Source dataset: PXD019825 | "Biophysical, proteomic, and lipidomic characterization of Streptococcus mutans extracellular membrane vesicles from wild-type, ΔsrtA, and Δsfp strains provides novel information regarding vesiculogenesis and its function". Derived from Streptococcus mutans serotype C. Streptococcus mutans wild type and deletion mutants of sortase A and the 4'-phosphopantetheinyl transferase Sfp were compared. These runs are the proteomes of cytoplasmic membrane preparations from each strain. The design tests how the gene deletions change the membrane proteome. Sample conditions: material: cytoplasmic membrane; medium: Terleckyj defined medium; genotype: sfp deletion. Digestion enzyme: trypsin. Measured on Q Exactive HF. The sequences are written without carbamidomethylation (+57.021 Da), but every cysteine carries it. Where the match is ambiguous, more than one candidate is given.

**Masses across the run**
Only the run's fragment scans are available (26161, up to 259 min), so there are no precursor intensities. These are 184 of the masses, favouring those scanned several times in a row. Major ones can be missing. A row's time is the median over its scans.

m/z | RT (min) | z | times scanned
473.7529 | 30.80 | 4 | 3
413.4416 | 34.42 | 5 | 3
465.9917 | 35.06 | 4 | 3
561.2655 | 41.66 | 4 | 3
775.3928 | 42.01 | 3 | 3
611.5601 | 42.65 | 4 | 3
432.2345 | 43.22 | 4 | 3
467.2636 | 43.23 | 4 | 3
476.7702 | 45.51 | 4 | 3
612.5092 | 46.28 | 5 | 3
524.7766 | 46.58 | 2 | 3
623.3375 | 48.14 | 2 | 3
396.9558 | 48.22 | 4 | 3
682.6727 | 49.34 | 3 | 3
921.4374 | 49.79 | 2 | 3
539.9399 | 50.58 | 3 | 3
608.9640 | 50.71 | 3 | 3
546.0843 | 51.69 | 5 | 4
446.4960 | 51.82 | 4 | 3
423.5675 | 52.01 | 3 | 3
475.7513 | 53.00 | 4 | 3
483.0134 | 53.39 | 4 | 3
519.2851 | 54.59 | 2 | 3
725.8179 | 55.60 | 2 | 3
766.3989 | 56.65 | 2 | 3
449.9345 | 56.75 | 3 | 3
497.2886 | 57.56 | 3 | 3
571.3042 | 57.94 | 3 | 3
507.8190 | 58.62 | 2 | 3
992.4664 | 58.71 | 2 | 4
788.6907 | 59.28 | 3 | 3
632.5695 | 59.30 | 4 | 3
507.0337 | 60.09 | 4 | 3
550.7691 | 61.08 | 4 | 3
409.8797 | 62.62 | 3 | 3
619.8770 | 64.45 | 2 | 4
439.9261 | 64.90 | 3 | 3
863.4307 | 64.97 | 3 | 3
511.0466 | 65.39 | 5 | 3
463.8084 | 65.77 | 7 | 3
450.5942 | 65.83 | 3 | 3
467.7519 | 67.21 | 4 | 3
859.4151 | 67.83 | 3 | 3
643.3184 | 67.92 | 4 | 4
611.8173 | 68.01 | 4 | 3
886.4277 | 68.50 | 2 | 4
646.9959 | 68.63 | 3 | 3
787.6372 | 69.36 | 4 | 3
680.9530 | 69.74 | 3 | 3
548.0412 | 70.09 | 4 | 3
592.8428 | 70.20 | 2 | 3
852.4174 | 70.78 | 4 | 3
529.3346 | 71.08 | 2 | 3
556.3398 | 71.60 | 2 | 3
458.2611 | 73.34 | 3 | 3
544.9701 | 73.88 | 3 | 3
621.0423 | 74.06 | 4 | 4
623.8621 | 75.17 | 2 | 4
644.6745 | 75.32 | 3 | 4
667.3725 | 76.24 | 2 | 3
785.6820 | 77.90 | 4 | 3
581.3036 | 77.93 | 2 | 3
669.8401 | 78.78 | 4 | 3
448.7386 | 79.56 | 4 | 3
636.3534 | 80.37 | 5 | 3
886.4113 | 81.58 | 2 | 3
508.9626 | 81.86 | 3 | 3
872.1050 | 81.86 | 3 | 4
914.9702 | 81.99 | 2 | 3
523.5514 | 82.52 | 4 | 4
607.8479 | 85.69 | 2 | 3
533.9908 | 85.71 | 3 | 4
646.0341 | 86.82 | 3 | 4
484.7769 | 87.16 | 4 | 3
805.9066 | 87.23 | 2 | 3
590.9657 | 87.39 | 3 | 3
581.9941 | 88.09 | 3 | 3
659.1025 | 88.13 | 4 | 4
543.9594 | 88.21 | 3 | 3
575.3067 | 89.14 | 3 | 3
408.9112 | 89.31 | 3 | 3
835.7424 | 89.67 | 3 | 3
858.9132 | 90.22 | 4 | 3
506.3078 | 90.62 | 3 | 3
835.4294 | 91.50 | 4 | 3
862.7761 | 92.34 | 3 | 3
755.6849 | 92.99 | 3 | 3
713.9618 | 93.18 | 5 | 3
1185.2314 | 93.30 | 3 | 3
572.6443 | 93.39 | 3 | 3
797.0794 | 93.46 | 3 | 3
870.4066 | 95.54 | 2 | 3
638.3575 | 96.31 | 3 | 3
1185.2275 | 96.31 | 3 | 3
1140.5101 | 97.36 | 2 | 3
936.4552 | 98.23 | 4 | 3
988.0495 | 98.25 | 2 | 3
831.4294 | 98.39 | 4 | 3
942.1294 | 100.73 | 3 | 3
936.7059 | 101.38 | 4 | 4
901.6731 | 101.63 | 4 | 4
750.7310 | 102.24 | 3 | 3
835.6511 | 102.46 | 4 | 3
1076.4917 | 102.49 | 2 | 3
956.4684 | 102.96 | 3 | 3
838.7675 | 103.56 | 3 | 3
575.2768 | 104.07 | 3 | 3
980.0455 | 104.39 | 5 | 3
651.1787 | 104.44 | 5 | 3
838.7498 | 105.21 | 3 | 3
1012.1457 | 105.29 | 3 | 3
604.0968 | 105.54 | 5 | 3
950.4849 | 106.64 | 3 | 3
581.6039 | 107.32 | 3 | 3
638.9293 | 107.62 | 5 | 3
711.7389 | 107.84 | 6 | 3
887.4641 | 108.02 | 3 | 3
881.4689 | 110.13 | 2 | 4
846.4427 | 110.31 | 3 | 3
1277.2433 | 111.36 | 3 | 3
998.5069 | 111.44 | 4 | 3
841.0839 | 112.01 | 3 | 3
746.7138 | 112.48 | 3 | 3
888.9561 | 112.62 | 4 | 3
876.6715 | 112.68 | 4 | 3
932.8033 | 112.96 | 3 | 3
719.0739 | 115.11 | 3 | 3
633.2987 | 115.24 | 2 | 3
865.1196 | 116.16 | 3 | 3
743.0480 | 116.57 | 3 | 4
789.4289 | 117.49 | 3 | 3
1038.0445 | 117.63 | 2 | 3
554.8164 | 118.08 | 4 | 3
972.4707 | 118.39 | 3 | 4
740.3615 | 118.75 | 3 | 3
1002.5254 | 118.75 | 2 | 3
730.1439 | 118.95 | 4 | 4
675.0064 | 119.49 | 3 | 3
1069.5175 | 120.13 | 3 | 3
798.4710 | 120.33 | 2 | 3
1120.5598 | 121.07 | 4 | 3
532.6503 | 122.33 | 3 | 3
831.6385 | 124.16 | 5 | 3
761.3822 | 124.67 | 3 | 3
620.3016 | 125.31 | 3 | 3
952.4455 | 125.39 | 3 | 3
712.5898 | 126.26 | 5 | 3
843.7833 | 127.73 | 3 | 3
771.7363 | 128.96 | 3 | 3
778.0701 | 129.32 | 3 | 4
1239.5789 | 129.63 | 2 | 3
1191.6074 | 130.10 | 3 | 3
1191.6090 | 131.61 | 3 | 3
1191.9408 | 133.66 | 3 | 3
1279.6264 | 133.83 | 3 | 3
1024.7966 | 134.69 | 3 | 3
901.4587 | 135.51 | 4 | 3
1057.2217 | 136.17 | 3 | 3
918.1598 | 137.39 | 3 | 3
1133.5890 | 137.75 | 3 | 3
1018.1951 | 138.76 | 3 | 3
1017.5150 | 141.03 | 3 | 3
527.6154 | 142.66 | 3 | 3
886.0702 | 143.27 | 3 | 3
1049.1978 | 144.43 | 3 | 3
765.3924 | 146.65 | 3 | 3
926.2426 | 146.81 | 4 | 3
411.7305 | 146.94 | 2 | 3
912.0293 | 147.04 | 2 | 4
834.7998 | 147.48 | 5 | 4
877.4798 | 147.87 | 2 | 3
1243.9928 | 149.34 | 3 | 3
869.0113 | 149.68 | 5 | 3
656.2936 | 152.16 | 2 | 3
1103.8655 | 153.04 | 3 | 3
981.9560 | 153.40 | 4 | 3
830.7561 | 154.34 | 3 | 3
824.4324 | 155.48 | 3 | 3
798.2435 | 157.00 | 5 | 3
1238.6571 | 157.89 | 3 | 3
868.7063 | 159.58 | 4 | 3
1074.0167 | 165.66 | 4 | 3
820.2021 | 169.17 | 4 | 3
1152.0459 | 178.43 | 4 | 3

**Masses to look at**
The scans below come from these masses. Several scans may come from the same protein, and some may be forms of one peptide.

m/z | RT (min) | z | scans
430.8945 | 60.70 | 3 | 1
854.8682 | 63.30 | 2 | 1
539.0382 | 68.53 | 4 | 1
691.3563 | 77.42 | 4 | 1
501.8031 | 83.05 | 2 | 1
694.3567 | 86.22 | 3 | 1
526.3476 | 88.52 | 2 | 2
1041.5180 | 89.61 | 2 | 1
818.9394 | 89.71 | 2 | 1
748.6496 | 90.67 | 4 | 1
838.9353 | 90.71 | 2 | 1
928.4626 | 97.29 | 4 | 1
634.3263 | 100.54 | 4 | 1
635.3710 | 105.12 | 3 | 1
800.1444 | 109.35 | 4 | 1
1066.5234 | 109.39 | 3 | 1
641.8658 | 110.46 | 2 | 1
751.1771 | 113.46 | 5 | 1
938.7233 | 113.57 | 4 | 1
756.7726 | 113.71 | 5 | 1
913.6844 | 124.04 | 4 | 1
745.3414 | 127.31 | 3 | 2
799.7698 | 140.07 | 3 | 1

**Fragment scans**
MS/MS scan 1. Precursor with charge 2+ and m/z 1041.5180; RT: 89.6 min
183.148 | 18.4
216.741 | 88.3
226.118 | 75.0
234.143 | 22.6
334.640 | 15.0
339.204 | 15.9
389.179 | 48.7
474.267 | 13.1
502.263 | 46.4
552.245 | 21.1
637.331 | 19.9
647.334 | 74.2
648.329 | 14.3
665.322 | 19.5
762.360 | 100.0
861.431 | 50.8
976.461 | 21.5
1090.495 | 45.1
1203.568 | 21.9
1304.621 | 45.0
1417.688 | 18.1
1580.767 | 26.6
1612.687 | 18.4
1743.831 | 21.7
Peak labels: 234.143 = y2 +SK, 647.334 = y6, 762.360 = y7 +N(deam), 861.431 = y8 +V, 976.461 = y9 +D, 1090.495 = y10 +N, 1203.568 = y11 +L, 1304.621 = y12 +T, 1580.767 = y14 +YL, 1743.831 = y15 +Y, 339.204 = b3 +LPQ, 502.263 = b4 +Y, 665.322 = b5 +Y, 1417.688 = b12-H2O, 183.148 = a2, 474.267 = a4, 637.331 = a5, 226.118 = internal PQ, 389.179 = internal PQY, 552.245 = internal PQYY
Suggested sequence: LPQYYLTLNDVN(deam)GENISK
Reliability: confident, 99%

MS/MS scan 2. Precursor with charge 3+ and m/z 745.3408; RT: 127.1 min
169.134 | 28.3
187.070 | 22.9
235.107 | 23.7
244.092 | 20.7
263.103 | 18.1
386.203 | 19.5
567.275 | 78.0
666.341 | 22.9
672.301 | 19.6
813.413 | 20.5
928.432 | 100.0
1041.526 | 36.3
Peak labels: 567.275 = y4, 666.341 = y5 +V, 813.413 = y6 +F, 928.432 = y7 +D, 1041.526 = y8 +I, 672.301 = b6, 386.203 = y3-H2O, 187.070 = internal GE, 235.107 = internal DF-CO, 244.092 = internal GGE, 263.103 = internal DF
Suggested sequence: QMSPVEFGGEMIDFVYEQK
Reliability: fairly confident, 90%

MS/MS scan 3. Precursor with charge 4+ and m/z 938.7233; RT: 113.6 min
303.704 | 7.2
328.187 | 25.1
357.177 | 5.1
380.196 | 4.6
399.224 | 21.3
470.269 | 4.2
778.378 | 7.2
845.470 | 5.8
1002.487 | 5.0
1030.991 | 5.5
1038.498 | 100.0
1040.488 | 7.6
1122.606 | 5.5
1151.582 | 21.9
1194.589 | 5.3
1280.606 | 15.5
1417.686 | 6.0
Peak labels: 778.378 = y7, 1038.498 = y9 +PY, 1151.582 = y10 +I, 1417.686 = y12 +HE, 328.187 = b3 +DVI, 399.224 = b4 +A
Suggested sequence: DVIAAAGYGQAFTHGIGHGIGLDIHEIPYFGNVEGR
Reliability: tentative, 60%

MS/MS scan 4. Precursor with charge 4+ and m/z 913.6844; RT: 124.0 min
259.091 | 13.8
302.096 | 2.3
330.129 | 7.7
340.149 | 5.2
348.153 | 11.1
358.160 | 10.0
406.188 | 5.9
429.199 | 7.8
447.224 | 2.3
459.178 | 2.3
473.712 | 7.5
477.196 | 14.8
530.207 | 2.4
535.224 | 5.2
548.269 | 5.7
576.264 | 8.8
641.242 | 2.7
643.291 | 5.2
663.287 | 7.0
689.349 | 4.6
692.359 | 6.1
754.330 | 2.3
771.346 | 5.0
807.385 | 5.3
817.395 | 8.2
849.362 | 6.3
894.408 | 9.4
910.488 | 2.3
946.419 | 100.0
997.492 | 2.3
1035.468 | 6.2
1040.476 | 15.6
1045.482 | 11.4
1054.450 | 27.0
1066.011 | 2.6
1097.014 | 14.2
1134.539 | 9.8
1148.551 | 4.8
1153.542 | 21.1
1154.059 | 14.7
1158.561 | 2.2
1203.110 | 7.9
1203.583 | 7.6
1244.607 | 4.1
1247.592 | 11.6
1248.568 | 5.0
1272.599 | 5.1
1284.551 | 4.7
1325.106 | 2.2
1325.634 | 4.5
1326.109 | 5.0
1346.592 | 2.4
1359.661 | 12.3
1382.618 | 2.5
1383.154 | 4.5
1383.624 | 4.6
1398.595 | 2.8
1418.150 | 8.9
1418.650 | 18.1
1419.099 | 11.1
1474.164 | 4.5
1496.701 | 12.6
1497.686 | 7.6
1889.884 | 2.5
Peak labels: 406.188 = y3 +ACR, 535.224 = y4 +E, 663.287 = y5 +Q, 849.362 = y6 +W, 946.419 = y7 +P, 473.712 = y7²⁺, 1045.482 = y8 +V, 1158.561 = y9 +I, 1272.599 = y10 +N, 1359.661 = y11 +S, 1496.701 = y12 +H, 1040.476 = y17²⁺, 1097.014 = y18²⁺ +I, 1153.542 = y19²⁺ +L, 1203.110 = y20²⁺ +V, 1325.106 = y22²⁺ +DE, 1382.618 = y23²⁺ +D, 1418.150 = y24²⁺ +A, 348.153 = b3 +FAE, 477.196 = b4 +E, 576.264 = b5 +V, 689.349 = b6 +L, 817.395 = b7 +Q, 1346.592 = b12, 1889.884 = b17, 1247.592 = b22²⁺, 459.178 = b4-H2O, 548.269 = a5, 259.091 = internal EE, 302.096 = internal ADD, 330.129 = internal AEE, 340.149 = internal EEV-H2O, 358.160 = internal EEV, 429.199 = internal AEEV, 1418.650 = y24²⁺ isotope
Suggested sequence: FAEEVLQADDEVLISVMEHHSNIVPWQEACR
Reliability: confident, 99%
Likely interfering peptide: NKSPLLIGLGEGYNMVCSDAMAMIR, 3+, precursor 914.12. Ions: 692.359 = y6, 807.385 = y7, 894.408 = y8, 1284.551 = y11, 1398.595 = y12

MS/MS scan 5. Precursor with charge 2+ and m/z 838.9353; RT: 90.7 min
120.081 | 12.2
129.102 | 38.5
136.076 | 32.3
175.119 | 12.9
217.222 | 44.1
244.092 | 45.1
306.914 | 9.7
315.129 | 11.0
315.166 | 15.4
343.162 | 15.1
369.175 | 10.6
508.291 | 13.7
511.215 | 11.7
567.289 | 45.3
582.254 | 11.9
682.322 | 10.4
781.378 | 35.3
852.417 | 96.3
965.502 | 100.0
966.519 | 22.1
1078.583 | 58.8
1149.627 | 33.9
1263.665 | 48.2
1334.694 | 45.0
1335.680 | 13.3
Peak labels: 175.119 = y1 +R, 567.289 = y4 +QYT, 682.322 = y5 +D, 781.378 = y6 +V, 852.417 = y7 +A, 965.502 = y8 +L, 1078.583 = y9 +L, 1149.627 = y10 +A, 1263.665 = y11 +N, 1334.694 = y12 +A, 244.092 = b3 +AGD, 343.162 = b4 +V, 511.215 = b6-NH3, 582.254 = b7-NH3, 315.166 = a4, 136.076 = Imm-Y
Suggested sequence: AGDVANALLAVDQYTR
Reliability: confident, 99%

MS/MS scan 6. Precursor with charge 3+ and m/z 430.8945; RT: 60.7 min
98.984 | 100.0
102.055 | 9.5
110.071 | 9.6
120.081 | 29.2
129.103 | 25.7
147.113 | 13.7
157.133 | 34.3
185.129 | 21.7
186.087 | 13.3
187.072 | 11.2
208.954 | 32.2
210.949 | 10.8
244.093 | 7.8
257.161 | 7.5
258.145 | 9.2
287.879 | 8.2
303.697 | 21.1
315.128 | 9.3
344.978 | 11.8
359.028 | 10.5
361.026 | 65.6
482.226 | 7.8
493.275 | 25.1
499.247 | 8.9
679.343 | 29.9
Peak labels: 147.113 = y1 +K, 493.275 = y4 +AFQ, 679.343 = y6 +GE, 185.129 = b2 +AI, 499.247 = b5 +ANE, 129.103 = y1-H2O, 257.161 = y2-H2O, 258.145 = y2-NH3, 482.226 = b5-NH3, 157.133 = a2, 315.128 = internal ANE, 102.055 = Imm-E, 120.081 = Imm-F
Suggested sequence: AIANELGEAFQK
Reliability: fairly confident, 90%

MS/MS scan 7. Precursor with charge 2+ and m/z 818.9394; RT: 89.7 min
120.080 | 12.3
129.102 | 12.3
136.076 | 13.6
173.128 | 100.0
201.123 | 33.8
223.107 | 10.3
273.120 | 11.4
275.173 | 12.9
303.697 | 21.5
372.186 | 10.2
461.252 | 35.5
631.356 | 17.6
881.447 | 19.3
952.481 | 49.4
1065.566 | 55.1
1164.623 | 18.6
Peak labels: 275.173 = y3 +AGK, 461.252 = y4 +W, 631.356 = y6 +GL, 881.447 = y8 +SY, 952.481 = y9 +A, 1065.566 = y10 +L, 1164.623 = y11 +V, 201.123 = b2 +TV, 372.186 = b4 +GN, 129.102 = y1-H2O, 173.128 = a2, 273.120 = internal GNT, 136.076 = Imm-Y
Suggested sequence: TVGNTVLASYGLWAGK
Reliability: confident, 99%

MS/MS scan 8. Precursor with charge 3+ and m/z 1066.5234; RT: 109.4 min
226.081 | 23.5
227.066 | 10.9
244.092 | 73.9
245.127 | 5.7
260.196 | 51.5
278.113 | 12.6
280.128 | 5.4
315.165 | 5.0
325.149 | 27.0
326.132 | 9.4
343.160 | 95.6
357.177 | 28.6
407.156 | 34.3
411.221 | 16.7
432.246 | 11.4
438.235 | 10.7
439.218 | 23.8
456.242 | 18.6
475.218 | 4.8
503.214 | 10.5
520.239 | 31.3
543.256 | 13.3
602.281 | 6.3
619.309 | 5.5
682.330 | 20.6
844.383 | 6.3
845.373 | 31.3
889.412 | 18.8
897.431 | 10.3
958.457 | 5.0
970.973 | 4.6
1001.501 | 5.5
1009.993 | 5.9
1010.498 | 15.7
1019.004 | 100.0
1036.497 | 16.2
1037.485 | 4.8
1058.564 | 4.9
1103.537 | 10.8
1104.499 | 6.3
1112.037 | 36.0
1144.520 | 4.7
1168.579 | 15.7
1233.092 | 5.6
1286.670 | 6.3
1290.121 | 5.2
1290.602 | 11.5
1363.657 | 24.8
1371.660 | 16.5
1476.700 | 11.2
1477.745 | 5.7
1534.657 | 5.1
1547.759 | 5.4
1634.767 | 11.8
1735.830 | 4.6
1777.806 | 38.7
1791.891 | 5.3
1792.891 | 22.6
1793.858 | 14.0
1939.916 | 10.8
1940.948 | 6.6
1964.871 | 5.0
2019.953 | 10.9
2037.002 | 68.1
Peak labels: 260.196 = y2 +LK, 432.246 = y4 +GD, 682.330 = y6 +SY, 1036.497 = y9 +PQE, 1363.657 = y12 +GNR, 1547.759 = y14 +AL, 1735.830 = y16 +TS, 1792.891 = y17 +G, 1939.916 = y18 +F, 2037.002 = y19 +P, 1019.004 = y19²⁺, 1112.037 = y20²⁺ +W, 1168.579 = y21²⁺ +L, 1233.092 = y22²⁺ +E, 1290.121 = y23²⁺ +N, 1371.660 = y24²⁺ +Y, 1477.745 = y26²⁺ +VI, 244.092 = b2 +QD, 343.160 = b3 +V, 456.242 = b4 +I, 619.309 = b5 +Y, 2019.953 = y19-NH3, 1009.993 = y19-H2O²⁺, 1010.498 = y19-NH3²⁺, 1103.537 = y20-NH3²⁺, 226.081 = b2-H2O, 227.066 = b2-NH3, 325.149 = b3-H2O, 326.132 = b3-NH3, 438.235 = b4-H2O, 439.218 = b4-NH3, 602.281 = b5-NH3, 844.383 = b7-H2O, 845.373 = b7-NH3, 958.457 = b8-NH3, 1144.520 = b9-NH3, 315.165 = a3, 245.127 = internal PF, 278.113 = internal YN, 357.177 = internal NEL, 407.156 = internal YNE, 520.239 = internal IYNE, 543.256 = internal NELW
Suggested sequence: QDVIYNELWPFGTSALGNRPQESYGDLK
Reliability: confident, 99%

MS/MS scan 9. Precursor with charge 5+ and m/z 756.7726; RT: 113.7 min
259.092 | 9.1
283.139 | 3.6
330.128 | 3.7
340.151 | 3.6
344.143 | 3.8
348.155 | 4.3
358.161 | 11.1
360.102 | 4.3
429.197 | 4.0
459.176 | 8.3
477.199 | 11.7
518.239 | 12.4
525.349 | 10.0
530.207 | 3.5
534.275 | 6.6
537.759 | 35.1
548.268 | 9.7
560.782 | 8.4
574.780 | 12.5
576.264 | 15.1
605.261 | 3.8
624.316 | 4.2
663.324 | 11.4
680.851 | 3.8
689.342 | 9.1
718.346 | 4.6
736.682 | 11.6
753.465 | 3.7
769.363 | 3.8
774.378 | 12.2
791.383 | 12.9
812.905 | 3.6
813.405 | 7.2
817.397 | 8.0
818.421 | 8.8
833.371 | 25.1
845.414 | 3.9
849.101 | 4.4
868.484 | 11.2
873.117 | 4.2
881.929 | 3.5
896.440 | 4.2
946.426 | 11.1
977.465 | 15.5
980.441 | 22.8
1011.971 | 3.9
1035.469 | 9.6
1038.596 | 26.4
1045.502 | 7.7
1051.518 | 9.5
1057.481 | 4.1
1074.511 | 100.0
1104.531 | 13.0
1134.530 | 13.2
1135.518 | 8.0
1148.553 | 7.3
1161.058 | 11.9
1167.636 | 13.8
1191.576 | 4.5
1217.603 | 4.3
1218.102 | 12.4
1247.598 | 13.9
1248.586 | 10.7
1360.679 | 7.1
Compared with scan 4, this peptide measures about 128.12 Da heavier. Recurring here: scan 4's b3, b4, b5, b6, b7 and b22²⁺. Moved by the same mass, divided by the ion's charge: scan 4's y6 to 977.465 (y7 here), y7²⁺ to 537.759 (y8²⁺ here), y17²⁺ to 1104.531 (y18²⁺ here), y18²⁺ to 1161.058 (y19²⁺ here), y19²⁺ to 1217.603 (y20²⁺ here).
Peak labels: 534.275 = y4, 663.324 = y5 +E, 791.383 = y6 +Q, 977.465 = y7 +W, 1074.511 = y8 +P, 537.759 = y8²⁺, 812.905 = y13²⁺, 1104.531 = y18²⁺, 736.682 = y18³⁺, 1161.058 = y19²⁺ +I, 774.378 = y19³⁺, 1217.603 = y20²⁺ +L, 348.155 = b3 +FAE, 477.199 = b4 +E, 576.264 = b5 +V, 689.342 = b6 +L, 817.397 = b7 +Q, 1247.598 = b22²⁺, 1057.481 = y8-NH3, 548.268 = a5, 259.092 = internal EE, 330.128 = internal AEE, 340.151 = internal EEV-H2O, 344.143 = internal DEV, 358.161 = internal EEV, 360.102 = internal DDE, 429.197 = internal AEEV
Suggested sequence: FAEEVLQADDEVLISVMEHHSNIVPWQEACRK
Reliability: fairly confident, 90%
Likely interfering peptide: AM(ox)VETGIDFLAAGIGNIHGPYPANWEGLDLDHLKK, 5+, precursor 756.58. Ions: 525.349 = y4, 605.261 = b6, 718.346 = b7, 833.371 = b8, 868.484 = y7, 980.441 = b9, 1038.596 = y9, 1167.636 = y10

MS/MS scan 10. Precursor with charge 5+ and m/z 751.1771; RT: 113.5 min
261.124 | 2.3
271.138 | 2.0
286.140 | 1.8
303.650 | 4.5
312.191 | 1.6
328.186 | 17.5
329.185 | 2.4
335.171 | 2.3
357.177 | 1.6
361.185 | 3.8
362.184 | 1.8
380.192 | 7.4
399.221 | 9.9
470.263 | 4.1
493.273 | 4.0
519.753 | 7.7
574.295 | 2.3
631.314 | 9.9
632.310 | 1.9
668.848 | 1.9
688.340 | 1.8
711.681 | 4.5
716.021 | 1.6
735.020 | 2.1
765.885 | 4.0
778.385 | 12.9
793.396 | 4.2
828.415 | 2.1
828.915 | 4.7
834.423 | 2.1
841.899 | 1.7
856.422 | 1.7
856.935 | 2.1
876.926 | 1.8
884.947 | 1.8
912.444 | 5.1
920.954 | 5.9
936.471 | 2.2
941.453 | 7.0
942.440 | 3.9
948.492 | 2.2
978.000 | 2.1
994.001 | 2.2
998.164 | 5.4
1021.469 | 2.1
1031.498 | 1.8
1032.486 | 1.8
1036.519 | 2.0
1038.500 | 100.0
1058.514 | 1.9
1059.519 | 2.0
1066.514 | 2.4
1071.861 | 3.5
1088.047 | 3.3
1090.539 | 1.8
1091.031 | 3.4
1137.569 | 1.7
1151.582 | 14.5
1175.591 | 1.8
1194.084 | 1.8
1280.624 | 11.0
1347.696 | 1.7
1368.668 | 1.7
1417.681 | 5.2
Peak labels: 361.185 = y3 +EGR, 574.295 = y5 +NV, 631.314 = y6 +G, 778.385 = y7 +F, 941.453 = y8 +Y, 1038.500 = y9 +P, 519.753 = y9²⁺, 1151.582 = y10 +I, 1280.624 = y11 +E, 1417.681 = y12 +H, 765.885 = y13²⁺ +I, 1090.539 = y20²⁺, 1175.591 = y22²⁺ +GI, 328.186 = b3 +DVI, 399.221 = b4 +A, 470.263 = b5 +A, 912.444 = b19²⁺, 1021.469 = y9-NH3, 632.310 = y11-NH3²⁺, 261.124 = internal PY, 271.138 = internal GNV, 286.140 = internal GLD, 362.184 = internal IHE-H2O, 380.192 = internal IHE, 493.273 = internal IHEI, 1091.031 = y20²⁺ isotope
Suggested sequence: DVIAAAGYGQAFTHGIGHGIGLDIHEIPYFGNVEGR
Reliability: fairly confident, 90%

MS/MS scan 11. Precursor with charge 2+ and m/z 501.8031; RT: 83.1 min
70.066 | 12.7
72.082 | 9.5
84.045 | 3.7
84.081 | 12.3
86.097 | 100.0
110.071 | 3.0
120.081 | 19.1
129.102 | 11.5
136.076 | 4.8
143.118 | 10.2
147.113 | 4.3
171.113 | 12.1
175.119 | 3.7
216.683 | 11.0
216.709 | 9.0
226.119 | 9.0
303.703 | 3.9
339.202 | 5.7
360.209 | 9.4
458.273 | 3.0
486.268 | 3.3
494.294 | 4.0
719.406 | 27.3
Peak labels: 147.113 = y1 +K, 494.294 = y4 +LFS, 719.406 = y6 +PQ, 360.209 = y6²⁺, 171.113 = b2 +GL, 129.102 = y1-H2O, 143.118 = a2, 226.119 = internal PQ, 339.202 = internal IPQ, 486.268 = internal PQLF, 70.066 = Imm-P, 84.045 = Imm-Q-NH3, 84.081 = Imm-K-NH3, 86.097 = Imm-L/I, 120.081 = Imm-F
Suggested sequence: GLIPQLFSK
Reliability: confident, 98%

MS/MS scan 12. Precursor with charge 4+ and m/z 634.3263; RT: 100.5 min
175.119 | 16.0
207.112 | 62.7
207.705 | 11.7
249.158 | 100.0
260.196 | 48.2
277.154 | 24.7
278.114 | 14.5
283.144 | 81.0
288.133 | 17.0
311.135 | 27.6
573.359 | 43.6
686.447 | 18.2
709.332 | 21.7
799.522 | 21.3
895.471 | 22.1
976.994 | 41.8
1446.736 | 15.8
Peak labels: 260.196 = y2 +LK, 573.359 = y5 +EAI, 686.447 = y6 +I, 799.522 = y7 +L, 1446.736 = y12, 895.471 = y15²⁺ +NTK, 976.994 = y16²⁺ +Y, 288.133 = b3-H2O
Suggested sequence: ASFYIYNTKEDCDKLIEAILK
Reliability: fairly confident, 90%

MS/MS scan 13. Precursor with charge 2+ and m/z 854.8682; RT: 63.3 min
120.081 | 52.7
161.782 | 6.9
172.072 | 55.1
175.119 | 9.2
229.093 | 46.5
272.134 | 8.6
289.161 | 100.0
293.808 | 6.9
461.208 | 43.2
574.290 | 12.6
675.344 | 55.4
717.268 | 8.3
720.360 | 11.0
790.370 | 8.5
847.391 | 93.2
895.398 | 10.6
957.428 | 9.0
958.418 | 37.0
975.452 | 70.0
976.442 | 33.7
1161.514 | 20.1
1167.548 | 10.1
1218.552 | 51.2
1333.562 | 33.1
Peak labels: 175.119 = y1 +R, 289.161 = y2 +N, 461.208 = y4 +GD, 574.290 = y5 +I, 675.344 = y6 +T, 790.370 = y7 +D, 847.391 = y8 +G, 975.452 = y9 +Q, 1161.514 = y10 +W, 1218.552 = y11 +G, 1333.562 = y12 +D, 172.072 = b2 +NG, 229.093 = b3 +G, 272.134 = y2-NH3, 957.428 = y9-H2O, 958.418 = y9-NH3, 717.268 = b7-NH3, 120.081 = Imm-F
Suggested sequence: NGGFDGWQGDTIGDNR
Reliability: confident, 99%

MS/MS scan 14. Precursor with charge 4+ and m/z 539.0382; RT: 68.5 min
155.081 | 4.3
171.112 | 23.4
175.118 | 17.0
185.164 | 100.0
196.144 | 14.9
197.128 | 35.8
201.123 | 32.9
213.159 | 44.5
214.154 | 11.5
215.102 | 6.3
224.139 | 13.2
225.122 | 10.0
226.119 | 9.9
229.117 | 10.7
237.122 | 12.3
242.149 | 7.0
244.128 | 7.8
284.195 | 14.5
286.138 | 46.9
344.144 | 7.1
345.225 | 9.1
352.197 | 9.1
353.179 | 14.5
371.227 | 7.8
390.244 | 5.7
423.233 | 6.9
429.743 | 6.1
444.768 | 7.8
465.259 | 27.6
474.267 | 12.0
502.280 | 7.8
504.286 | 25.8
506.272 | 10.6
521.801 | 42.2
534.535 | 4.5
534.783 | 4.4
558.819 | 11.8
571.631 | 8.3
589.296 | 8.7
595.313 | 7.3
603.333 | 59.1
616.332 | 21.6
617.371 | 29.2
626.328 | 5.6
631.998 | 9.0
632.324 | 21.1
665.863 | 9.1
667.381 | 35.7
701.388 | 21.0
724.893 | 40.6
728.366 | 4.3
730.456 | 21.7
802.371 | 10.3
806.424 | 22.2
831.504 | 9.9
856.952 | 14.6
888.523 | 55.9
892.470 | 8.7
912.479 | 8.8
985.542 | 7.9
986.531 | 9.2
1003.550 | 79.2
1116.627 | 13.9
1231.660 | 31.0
Peak labels: 175.118 = y1 +R, 502.280 = y10²⁺, 215.102 = b2 +VD, 1003.550 = b9, 985.542 = b9-H2O, 986.531 = b9-NH3, 534.535 = precursor-H2O⁴⁺, 534.783 = precursor-NH3⁴⁺
Suggested sequence: VDFSNTIIIM(ox)TSNLGATALR
Reliability: tentative, 60%

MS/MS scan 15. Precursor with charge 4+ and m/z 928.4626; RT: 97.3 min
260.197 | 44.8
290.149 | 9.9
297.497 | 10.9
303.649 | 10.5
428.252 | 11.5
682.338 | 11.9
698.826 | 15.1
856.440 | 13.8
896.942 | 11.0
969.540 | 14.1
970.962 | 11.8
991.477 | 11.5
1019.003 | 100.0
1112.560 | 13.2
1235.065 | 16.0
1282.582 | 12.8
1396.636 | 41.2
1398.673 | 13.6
Relative to scan 8, the neutral mass is about 513.27 Da heavier. The peaks in common include scan 8's y2, y6 and y19²⁺. Moved by the same mass: scan 8's b3 to 856.440 (b8 here).
Peak labels: 260.197 = y2 +LK, 682.338 = y6, 896.942 = y17²⁺, 1019.003 = y19²⁺ +PF, 856.440 = b8, 969.540 = b9 +I
Suggested sequence: LANSKQDVIYNELWPFGTSALGNRPQESYGDLK
Reliability: tentative, 60%

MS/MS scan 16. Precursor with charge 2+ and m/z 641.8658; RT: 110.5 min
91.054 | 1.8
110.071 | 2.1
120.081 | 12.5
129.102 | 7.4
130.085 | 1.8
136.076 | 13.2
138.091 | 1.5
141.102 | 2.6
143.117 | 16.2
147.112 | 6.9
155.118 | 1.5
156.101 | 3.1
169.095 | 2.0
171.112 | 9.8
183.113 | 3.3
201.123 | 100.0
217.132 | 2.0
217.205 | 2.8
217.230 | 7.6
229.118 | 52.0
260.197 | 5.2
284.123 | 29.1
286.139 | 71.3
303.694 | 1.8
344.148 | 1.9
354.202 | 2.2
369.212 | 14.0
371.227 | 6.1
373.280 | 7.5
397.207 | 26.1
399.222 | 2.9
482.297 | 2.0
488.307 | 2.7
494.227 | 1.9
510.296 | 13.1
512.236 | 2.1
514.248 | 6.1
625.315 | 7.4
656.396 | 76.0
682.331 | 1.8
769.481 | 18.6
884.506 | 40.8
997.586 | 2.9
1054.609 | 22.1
Peak labels: 147.112 = y1 +K, 260.197 = y2 +L, 1054.609 = y9, 129.102 = y1-H2O, 130.085 = y1-NH3, 120.081 = Imm-F, 136.076 = Imm-Y
Suggested sequence: MPKYGFLSVLK
Reliability: doubtful, 30%

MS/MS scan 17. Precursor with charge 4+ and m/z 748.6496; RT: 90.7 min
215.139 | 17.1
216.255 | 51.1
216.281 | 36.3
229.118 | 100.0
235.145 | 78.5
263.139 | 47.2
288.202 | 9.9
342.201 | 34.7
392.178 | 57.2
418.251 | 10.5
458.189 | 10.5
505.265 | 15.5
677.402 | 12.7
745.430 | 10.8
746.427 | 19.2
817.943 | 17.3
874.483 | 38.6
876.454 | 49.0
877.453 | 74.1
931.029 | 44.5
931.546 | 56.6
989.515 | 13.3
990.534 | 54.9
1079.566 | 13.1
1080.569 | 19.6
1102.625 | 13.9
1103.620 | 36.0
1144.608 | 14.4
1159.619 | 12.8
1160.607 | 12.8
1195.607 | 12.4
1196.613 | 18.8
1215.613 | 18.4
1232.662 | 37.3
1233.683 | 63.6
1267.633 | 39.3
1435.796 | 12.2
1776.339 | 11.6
Peak labels: 1435.796 = y13, 817.943 = y15²⁺ +AQ, 874.483 = y16²⁺ +I, 931.029 = y17²⁺ +I, 1159.619 = y21²⁺, 229.118 = b2 +DI, 342.201 = b3 +L, 458.189 = internal DENV
Suggested sequence: DILTTEDENVIIAQYKDQATALNGVKK at M+1
Reliability: fairly confident, 90%

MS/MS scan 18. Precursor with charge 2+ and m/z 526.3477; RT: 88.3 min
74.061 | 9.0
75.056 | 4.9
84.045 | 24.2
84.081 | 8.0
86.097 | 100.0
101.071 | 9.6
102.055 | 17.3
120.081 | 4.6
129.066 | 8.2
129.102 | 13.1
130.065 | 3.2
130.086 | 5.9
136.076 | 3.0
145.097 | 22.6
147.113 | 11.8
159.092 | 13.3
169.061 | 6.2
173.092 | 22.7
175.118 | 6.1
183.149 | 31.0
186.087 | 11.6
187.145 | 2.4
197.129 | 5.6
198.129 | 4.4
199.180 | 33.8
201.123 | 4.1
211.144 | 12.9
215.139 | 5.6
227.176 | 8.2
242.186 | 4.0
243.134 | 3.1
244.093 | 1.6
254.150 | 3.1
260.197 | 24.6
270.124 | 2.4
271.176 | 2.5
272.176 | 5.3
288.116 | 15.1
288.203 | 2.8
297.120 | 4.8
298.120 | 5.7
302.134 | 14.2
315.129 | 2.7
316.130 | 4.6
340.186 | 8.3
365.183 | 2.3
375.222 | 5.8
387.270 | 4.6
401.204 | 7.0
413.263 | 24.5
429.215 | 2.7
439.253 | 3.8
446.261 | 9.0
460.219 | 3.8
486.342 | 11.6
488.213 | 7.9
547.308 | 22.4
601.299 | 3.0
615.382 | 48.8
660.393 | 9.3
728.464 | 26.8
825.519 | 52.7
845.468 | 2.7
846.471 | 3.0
Peak labels: 175.118 = y1 +R, 288.203 = y2 +L, 387.270 = y3 +V, 486.342 = y4 +V, 615.382 = y5 +E, 728.464 = y6 +L, 825.519 = y7 +P, 413.263 = y7²⁺, 227.176 = b2 +II, 271.176 = y2-NH3, 199.180 = a2, 183.149 = internal IP-CO, 211.144 = internal IP, 215.139 = internal LE-CO, 243.134 = internal LE, 340.186 = internal PLE, 439.253 = internal PLEV, 84.045 = Imm-E-H2O, 86.097 = Imm-L/I, 102.055 = Imm-E
Suggested sequence: IIPLEVVLR
Reliability: confident, 99%
Likely interfering peptide: TAEWIEGQITADLK, 3+, precursor 525.61. Ions: 147.113 = y1, 173.092 = b2, 260.197 = y2, 302.134 = b3, 375.222 = y3, 446.261 = y4, 488.213 = b4, 547.308 = y5, 601.299 = b5, 660.393 = y6, 845.468 = y8

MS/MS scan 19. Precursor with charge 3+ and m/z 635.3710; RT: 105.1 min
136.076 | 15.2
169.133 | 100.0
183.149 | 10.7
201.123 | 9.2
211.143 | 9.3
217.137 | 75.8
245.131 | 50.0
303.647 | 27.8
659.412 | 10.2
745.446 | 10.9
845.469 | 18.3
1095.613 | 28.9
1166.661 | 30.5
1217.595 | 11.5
Peak labels: 659.412 = y6, 845.469 = y8 +AD, 1095.613 = y10 +HL, 1166.661 = y11 +A, 745.446 = y14²⁺ +PLI, 245.131 = b2 +IM, 217.137 = a2, 183.149 = internal PL-CO, 211.143 = internal PL
Suggested sequence: IMVAPLIAHLADQGITLK
Reliability: fairly confident, 90%

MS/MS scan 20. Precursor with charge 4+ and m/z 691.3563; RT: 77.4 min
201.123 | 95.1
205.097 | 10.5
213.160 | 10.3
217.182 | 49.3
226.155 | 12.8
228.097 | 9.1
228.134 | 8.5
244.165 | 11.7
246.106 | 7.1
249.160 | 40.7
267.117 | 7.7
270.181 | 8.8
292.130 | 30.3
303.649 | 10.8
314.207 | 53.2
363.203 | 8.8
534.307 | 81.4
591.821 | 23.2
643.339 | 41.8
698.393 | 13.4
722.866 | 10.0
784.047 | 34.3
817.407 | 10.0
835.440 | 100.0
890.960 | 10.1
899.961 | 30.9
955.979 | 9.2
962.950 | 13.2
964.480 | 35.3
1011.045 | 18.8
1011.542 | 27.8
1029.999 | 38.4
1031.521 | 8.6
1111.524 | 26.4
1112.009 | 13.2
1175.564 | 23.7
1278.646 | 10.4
Peak labels: 698.393 = y7, 534.307 = y10²⁺ +NRV, 591.821 = y11²⁺ +D, 722.866 = y13²⁺ +FD, 899.961 = y16²⁺ +EPK, 1029.999 = y18²⁺ +ME, 1111.524 = y19²⁺ +Y, 1175.564 = y21²⁺ +GA, 784.047 = y21³⁺, 201.123 = b2 +SL, 314.207 = b3 +I, 835.440 = b8, 964.480 = b9 +E, 890.960 = y16-H2O²⁺, 955.979 = y17-NH3²⁺, 213.160 = internal IV, 226.155 = internal PK, 228.134 = internal LN, 270.181 = internal IVG, 292.130 = internal GAY
Suggested sequence: SLIVGAYMEEPKFDDNRVPLNGAAR
Reliability: fairly confident, 90%

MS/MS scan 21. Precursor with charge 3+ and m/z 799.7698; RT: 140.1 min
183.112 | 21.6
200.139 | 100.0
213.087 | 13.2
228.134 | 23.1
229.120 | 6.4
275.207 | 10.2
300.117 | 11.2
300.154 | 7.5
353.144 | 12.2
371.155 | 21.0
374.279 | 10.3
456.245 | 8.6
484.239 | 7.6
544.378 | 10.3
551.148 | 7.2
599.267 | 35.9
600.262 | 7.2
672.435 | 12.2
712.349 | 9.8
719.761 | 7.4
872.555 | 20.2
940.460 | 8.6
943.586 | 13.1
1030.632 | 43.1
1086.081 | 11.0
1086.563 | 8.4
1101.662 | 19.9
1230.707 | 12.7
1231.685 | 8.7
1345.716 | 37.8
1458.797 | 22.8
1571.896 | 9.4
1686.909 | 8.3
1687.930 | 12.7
Peak labels: 275.207 = y2 +KK, 374.279 = y3 +V, 544.378 = y5 +GL, 672.435 = y6 +Q, 872.555 = y8 +TV, 943.586 = y9 +A, 1030.632 = y10 +S, 1101.662 = y11 +A, 1230.707 = y12 +E, 1345.716 = y13 +D, 1458.797 = y14 +L, 1571.896 = y15 +L, 1686.909 = y16 +D, 228.134 = b2 +NL, 200.139 = a2, 213.087 = internal PD, 229.120 = internal ID, 300.117 = internal PDS, 300.154 = internal AID, 371.155 = internal PDSA, 484.239 = internal PDSAI, 599.267 = internal PDSAID
Suggested sequence: NLPDSAIDLLDEASATVQGLVKK
Reliability: confident, 99%

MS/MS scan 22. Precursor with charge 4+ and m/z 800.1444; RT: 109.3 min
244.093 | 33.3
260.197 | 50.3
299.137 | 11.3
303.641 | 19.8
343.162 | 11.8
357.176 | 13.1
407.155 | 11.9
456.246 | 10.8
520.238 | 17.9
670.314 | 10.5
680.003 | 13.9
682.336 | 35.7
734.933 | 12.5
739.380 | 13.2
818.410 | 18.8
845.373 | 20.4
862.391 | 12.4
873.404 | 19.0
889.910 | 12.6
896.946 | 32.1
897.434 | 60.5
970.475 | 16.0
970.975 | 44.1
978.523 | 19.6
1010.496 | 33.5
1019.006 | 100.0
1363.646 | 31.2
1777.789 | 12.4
The same neutral mass as scan 8, at another charge and at about the same time. The peaks in common include that scan's b2, b3, b4, y2, y6, y12 and y19²⁺.
Peak labels: 260.197 = y2 +LK, 682.336 = y6, 1363.646 = y12, 896.946 = y17²⁺, 970.475 = y18²⁺ +F, 1019.006 = y19²⁺ +P, 244.093 = b2 +QD, 343.162 = b3 +V, 456.246 = b4 +I, 862.391 = b7 +YNE, 1010.496 = y19-NH3²⁺, 845.373 = b7-NH3, 357.176 = internal NEL, 407.155 = internal YNE, 520.238 = internal IYNE
Suggested sequence: QDVIYNELWPFGTSALGNRPQESYGDLK
Reliability: fairly confident, 90%

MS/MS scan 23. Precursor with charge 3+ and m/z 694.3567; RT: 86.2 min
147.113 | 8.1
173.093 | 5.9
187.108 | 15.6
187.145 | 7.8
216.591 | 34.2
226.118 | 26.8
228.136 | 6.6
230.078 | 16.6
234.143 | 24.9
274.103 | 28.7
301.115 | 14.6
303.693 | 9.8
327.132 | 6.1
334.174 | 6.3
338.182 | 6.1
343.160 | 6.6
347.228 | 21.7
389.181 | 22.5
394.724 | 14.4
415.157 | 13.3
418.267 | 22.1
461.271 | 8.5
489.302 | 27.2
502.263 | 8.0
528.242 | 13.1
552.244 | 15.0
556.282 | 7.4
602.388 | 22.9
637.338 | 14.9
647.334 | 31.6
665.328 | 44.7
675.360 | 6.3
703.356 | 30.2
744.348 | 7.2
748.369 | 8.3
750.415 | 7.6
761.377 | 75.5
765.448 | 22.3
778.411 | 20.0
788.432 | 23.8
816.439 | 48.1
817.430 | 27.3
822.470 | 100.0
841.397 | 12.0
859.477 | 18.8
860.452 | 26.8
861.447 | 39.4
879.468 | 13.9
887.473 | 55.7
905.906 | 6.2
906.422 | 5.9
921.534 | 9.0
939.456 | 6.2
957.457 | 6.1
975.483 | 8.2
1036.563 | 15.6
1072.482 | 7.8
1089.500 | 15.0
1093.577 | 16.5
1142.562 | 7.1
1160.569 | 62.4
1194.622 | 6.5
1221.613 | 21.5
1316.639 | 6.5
Compared with scan 1, the neutral mass is about 0.97 Da lighter. Shared peaks include scan 1's b4, b5, y2 and y6. Shifted by that mass: that scan's y7 to 761.377, y8 to 860.452, y9 to 975.483.
Peak labels: 147.113 = y1 +K, 234.143 = y2 +S, 347.228 = y3 +I, 461.271 = y4 +N, 647.334 = y6 +GE, 761.377 = y7 +N, 860.452 = y8 +V, 975.483 = y9 +D, 502.263 = b4, 665.328 = b5 +Y, 778.411 = b6 +L, 879.468 = b7 +T, 1221.613 = b10 +LND, 744.348 = y7-NH3, 957.457 = y9-H2O, 1072.482 = y10-NH3, 861.447 = b7-H2O, 750.415 = a6, 301.115 = internal NGE, 343.160 = internal LND, 389.181 = internal PQY, 415.157 = internal NGEN, 552.244 = internal PQYY
Suggested sequence: LPQYYLTLNDVNGENISK
Reliability: confident, 99%

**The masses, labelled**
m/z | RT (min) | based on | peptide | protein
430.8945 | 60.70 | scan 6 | AIANELGEAFQK | Glucosyltransferase (A0AAX1K4B5)
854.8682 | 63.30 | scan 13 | NGGFDGWQGDTIGDNR | dexA
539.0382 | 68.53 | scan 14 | VDFSNTIIIM(ox)TSNLGATALR (uncertain) | clpC, if the peptide is right
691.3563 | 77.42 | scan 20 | SLIVGAYMEEPKFDDNRVPLNGAAR | dexA
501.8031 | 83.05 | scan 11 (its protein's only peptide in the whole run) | GLIPQLFSK | CPBP family intramembrane metalloprotease (A0AAX1K2K3) (rests on one peptide)
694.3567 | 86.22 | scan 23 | LPQYYLTLNDVNGENISK | dexA
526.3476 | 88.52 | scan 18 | IIPLEVVLR | purC
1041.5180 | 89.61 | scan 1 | LPQYYLTLNDVN(deam)GENISK | dexA
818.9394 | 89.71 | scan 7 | TVGNTVLASYGLWAGK | Glucosyltransferase (A0AAX1K4B5)
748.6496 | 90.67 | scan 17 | DILTTEDENVIIAQYKDQATALNGVKK at M+1 | purC
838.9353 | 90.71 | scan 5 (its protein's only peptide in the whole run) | AGDVANALLAVDQYTR | gldA (rests on one peptide)
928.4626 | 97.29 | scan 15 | LANSKQDVIYNELWPFGTSALGNRPQESYGDLK (uncertain) | dexA, if the peptide is right
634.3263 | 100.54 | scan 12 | ASFYIYNTKEDCDKLIEAILK | Cysteine desulfurase (A0AAX1K0X7)
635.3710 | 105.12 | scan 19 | IMVAPLIAHLADQGITLK | clpC
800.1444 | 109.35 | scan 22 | QDVIYNELWPFGTSALGNRPQESYGDLK | dexA
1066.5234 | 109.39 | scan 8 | QDVIYNELWPFGTSALGNRPQESYGDLK | dexA
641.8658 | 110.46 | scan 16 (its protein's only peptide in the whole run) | MPKYGFLSVLK (only a guess) | DUF3013 family protein (A0AAP8P4K2), if the peptide is right (rests on one peptide)
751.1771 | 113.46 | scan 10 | DVIAAAGYGQAFTHGIGHGIGLDIHEIPYFGNVEGR | pepP
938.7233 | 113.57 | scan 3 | DVIAAAGYGQAFTHGIGHGIGLDIHEIPYFGNVEGR (uncertain) | pepP, if the peptide is right
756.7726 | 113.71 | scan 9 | FAEEVLQADDEVLISVMEHHSNIVPWQEACRK | Cysteine desulfurase (A0AAX1K0X7)
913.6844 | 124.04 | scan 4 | FAEEVLQADDEVLISVMEHHSNIVPWQEACR | Cysteine desulfurase (A0AAX1K0X7)
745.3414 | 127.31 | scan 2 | QMSPVEFGGEMIDFVYEQK | Cysteine desulfurase (A0AAX1K0X7)
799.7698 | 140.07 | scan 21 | NLPDSAIDLLDEASATVQGLVKK | clpC

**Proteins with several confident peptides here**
- Scans 1, 8, 13, 20, 22 and 23: 4 peptides of Dextranase (dexA, Q54443). These scans cover residues 376-391, 424-441, 447-474 and 487-511 of its 850 residues. Scan 15 may belong here too.
- Scans 2, 4, 9 and 12: 4 peptides of Cysteine desulfurase (IGS65_006575, A0AAX1K0X7). These scans cover residues 104-135, 243-261 and 380-400 of its 409 residues.
- Scans 6 and 7: 2 peptides of Glucosyltransferase (IGS65_003950, A0AAX1K4B5). These scans cover residues 299-314 and 350-361 of its 603 residues.
- Scans 17 and 18: 2 peptides of Phosphoribosylaminoimidazole-succinocarboxamide synthase (purC, Q8DWL6). These scans cover residues 13-39 and 85-93 of its 235 residues.
- Scans 19 and 21: 2 peptides of Class III stress response-related ATP-dependent Clp protease, ATP-binding subunit (clpC, Q8DS14). These scans cover residues 417-439 and 732-749 of its 813 residues. Scan 14 may belong here too.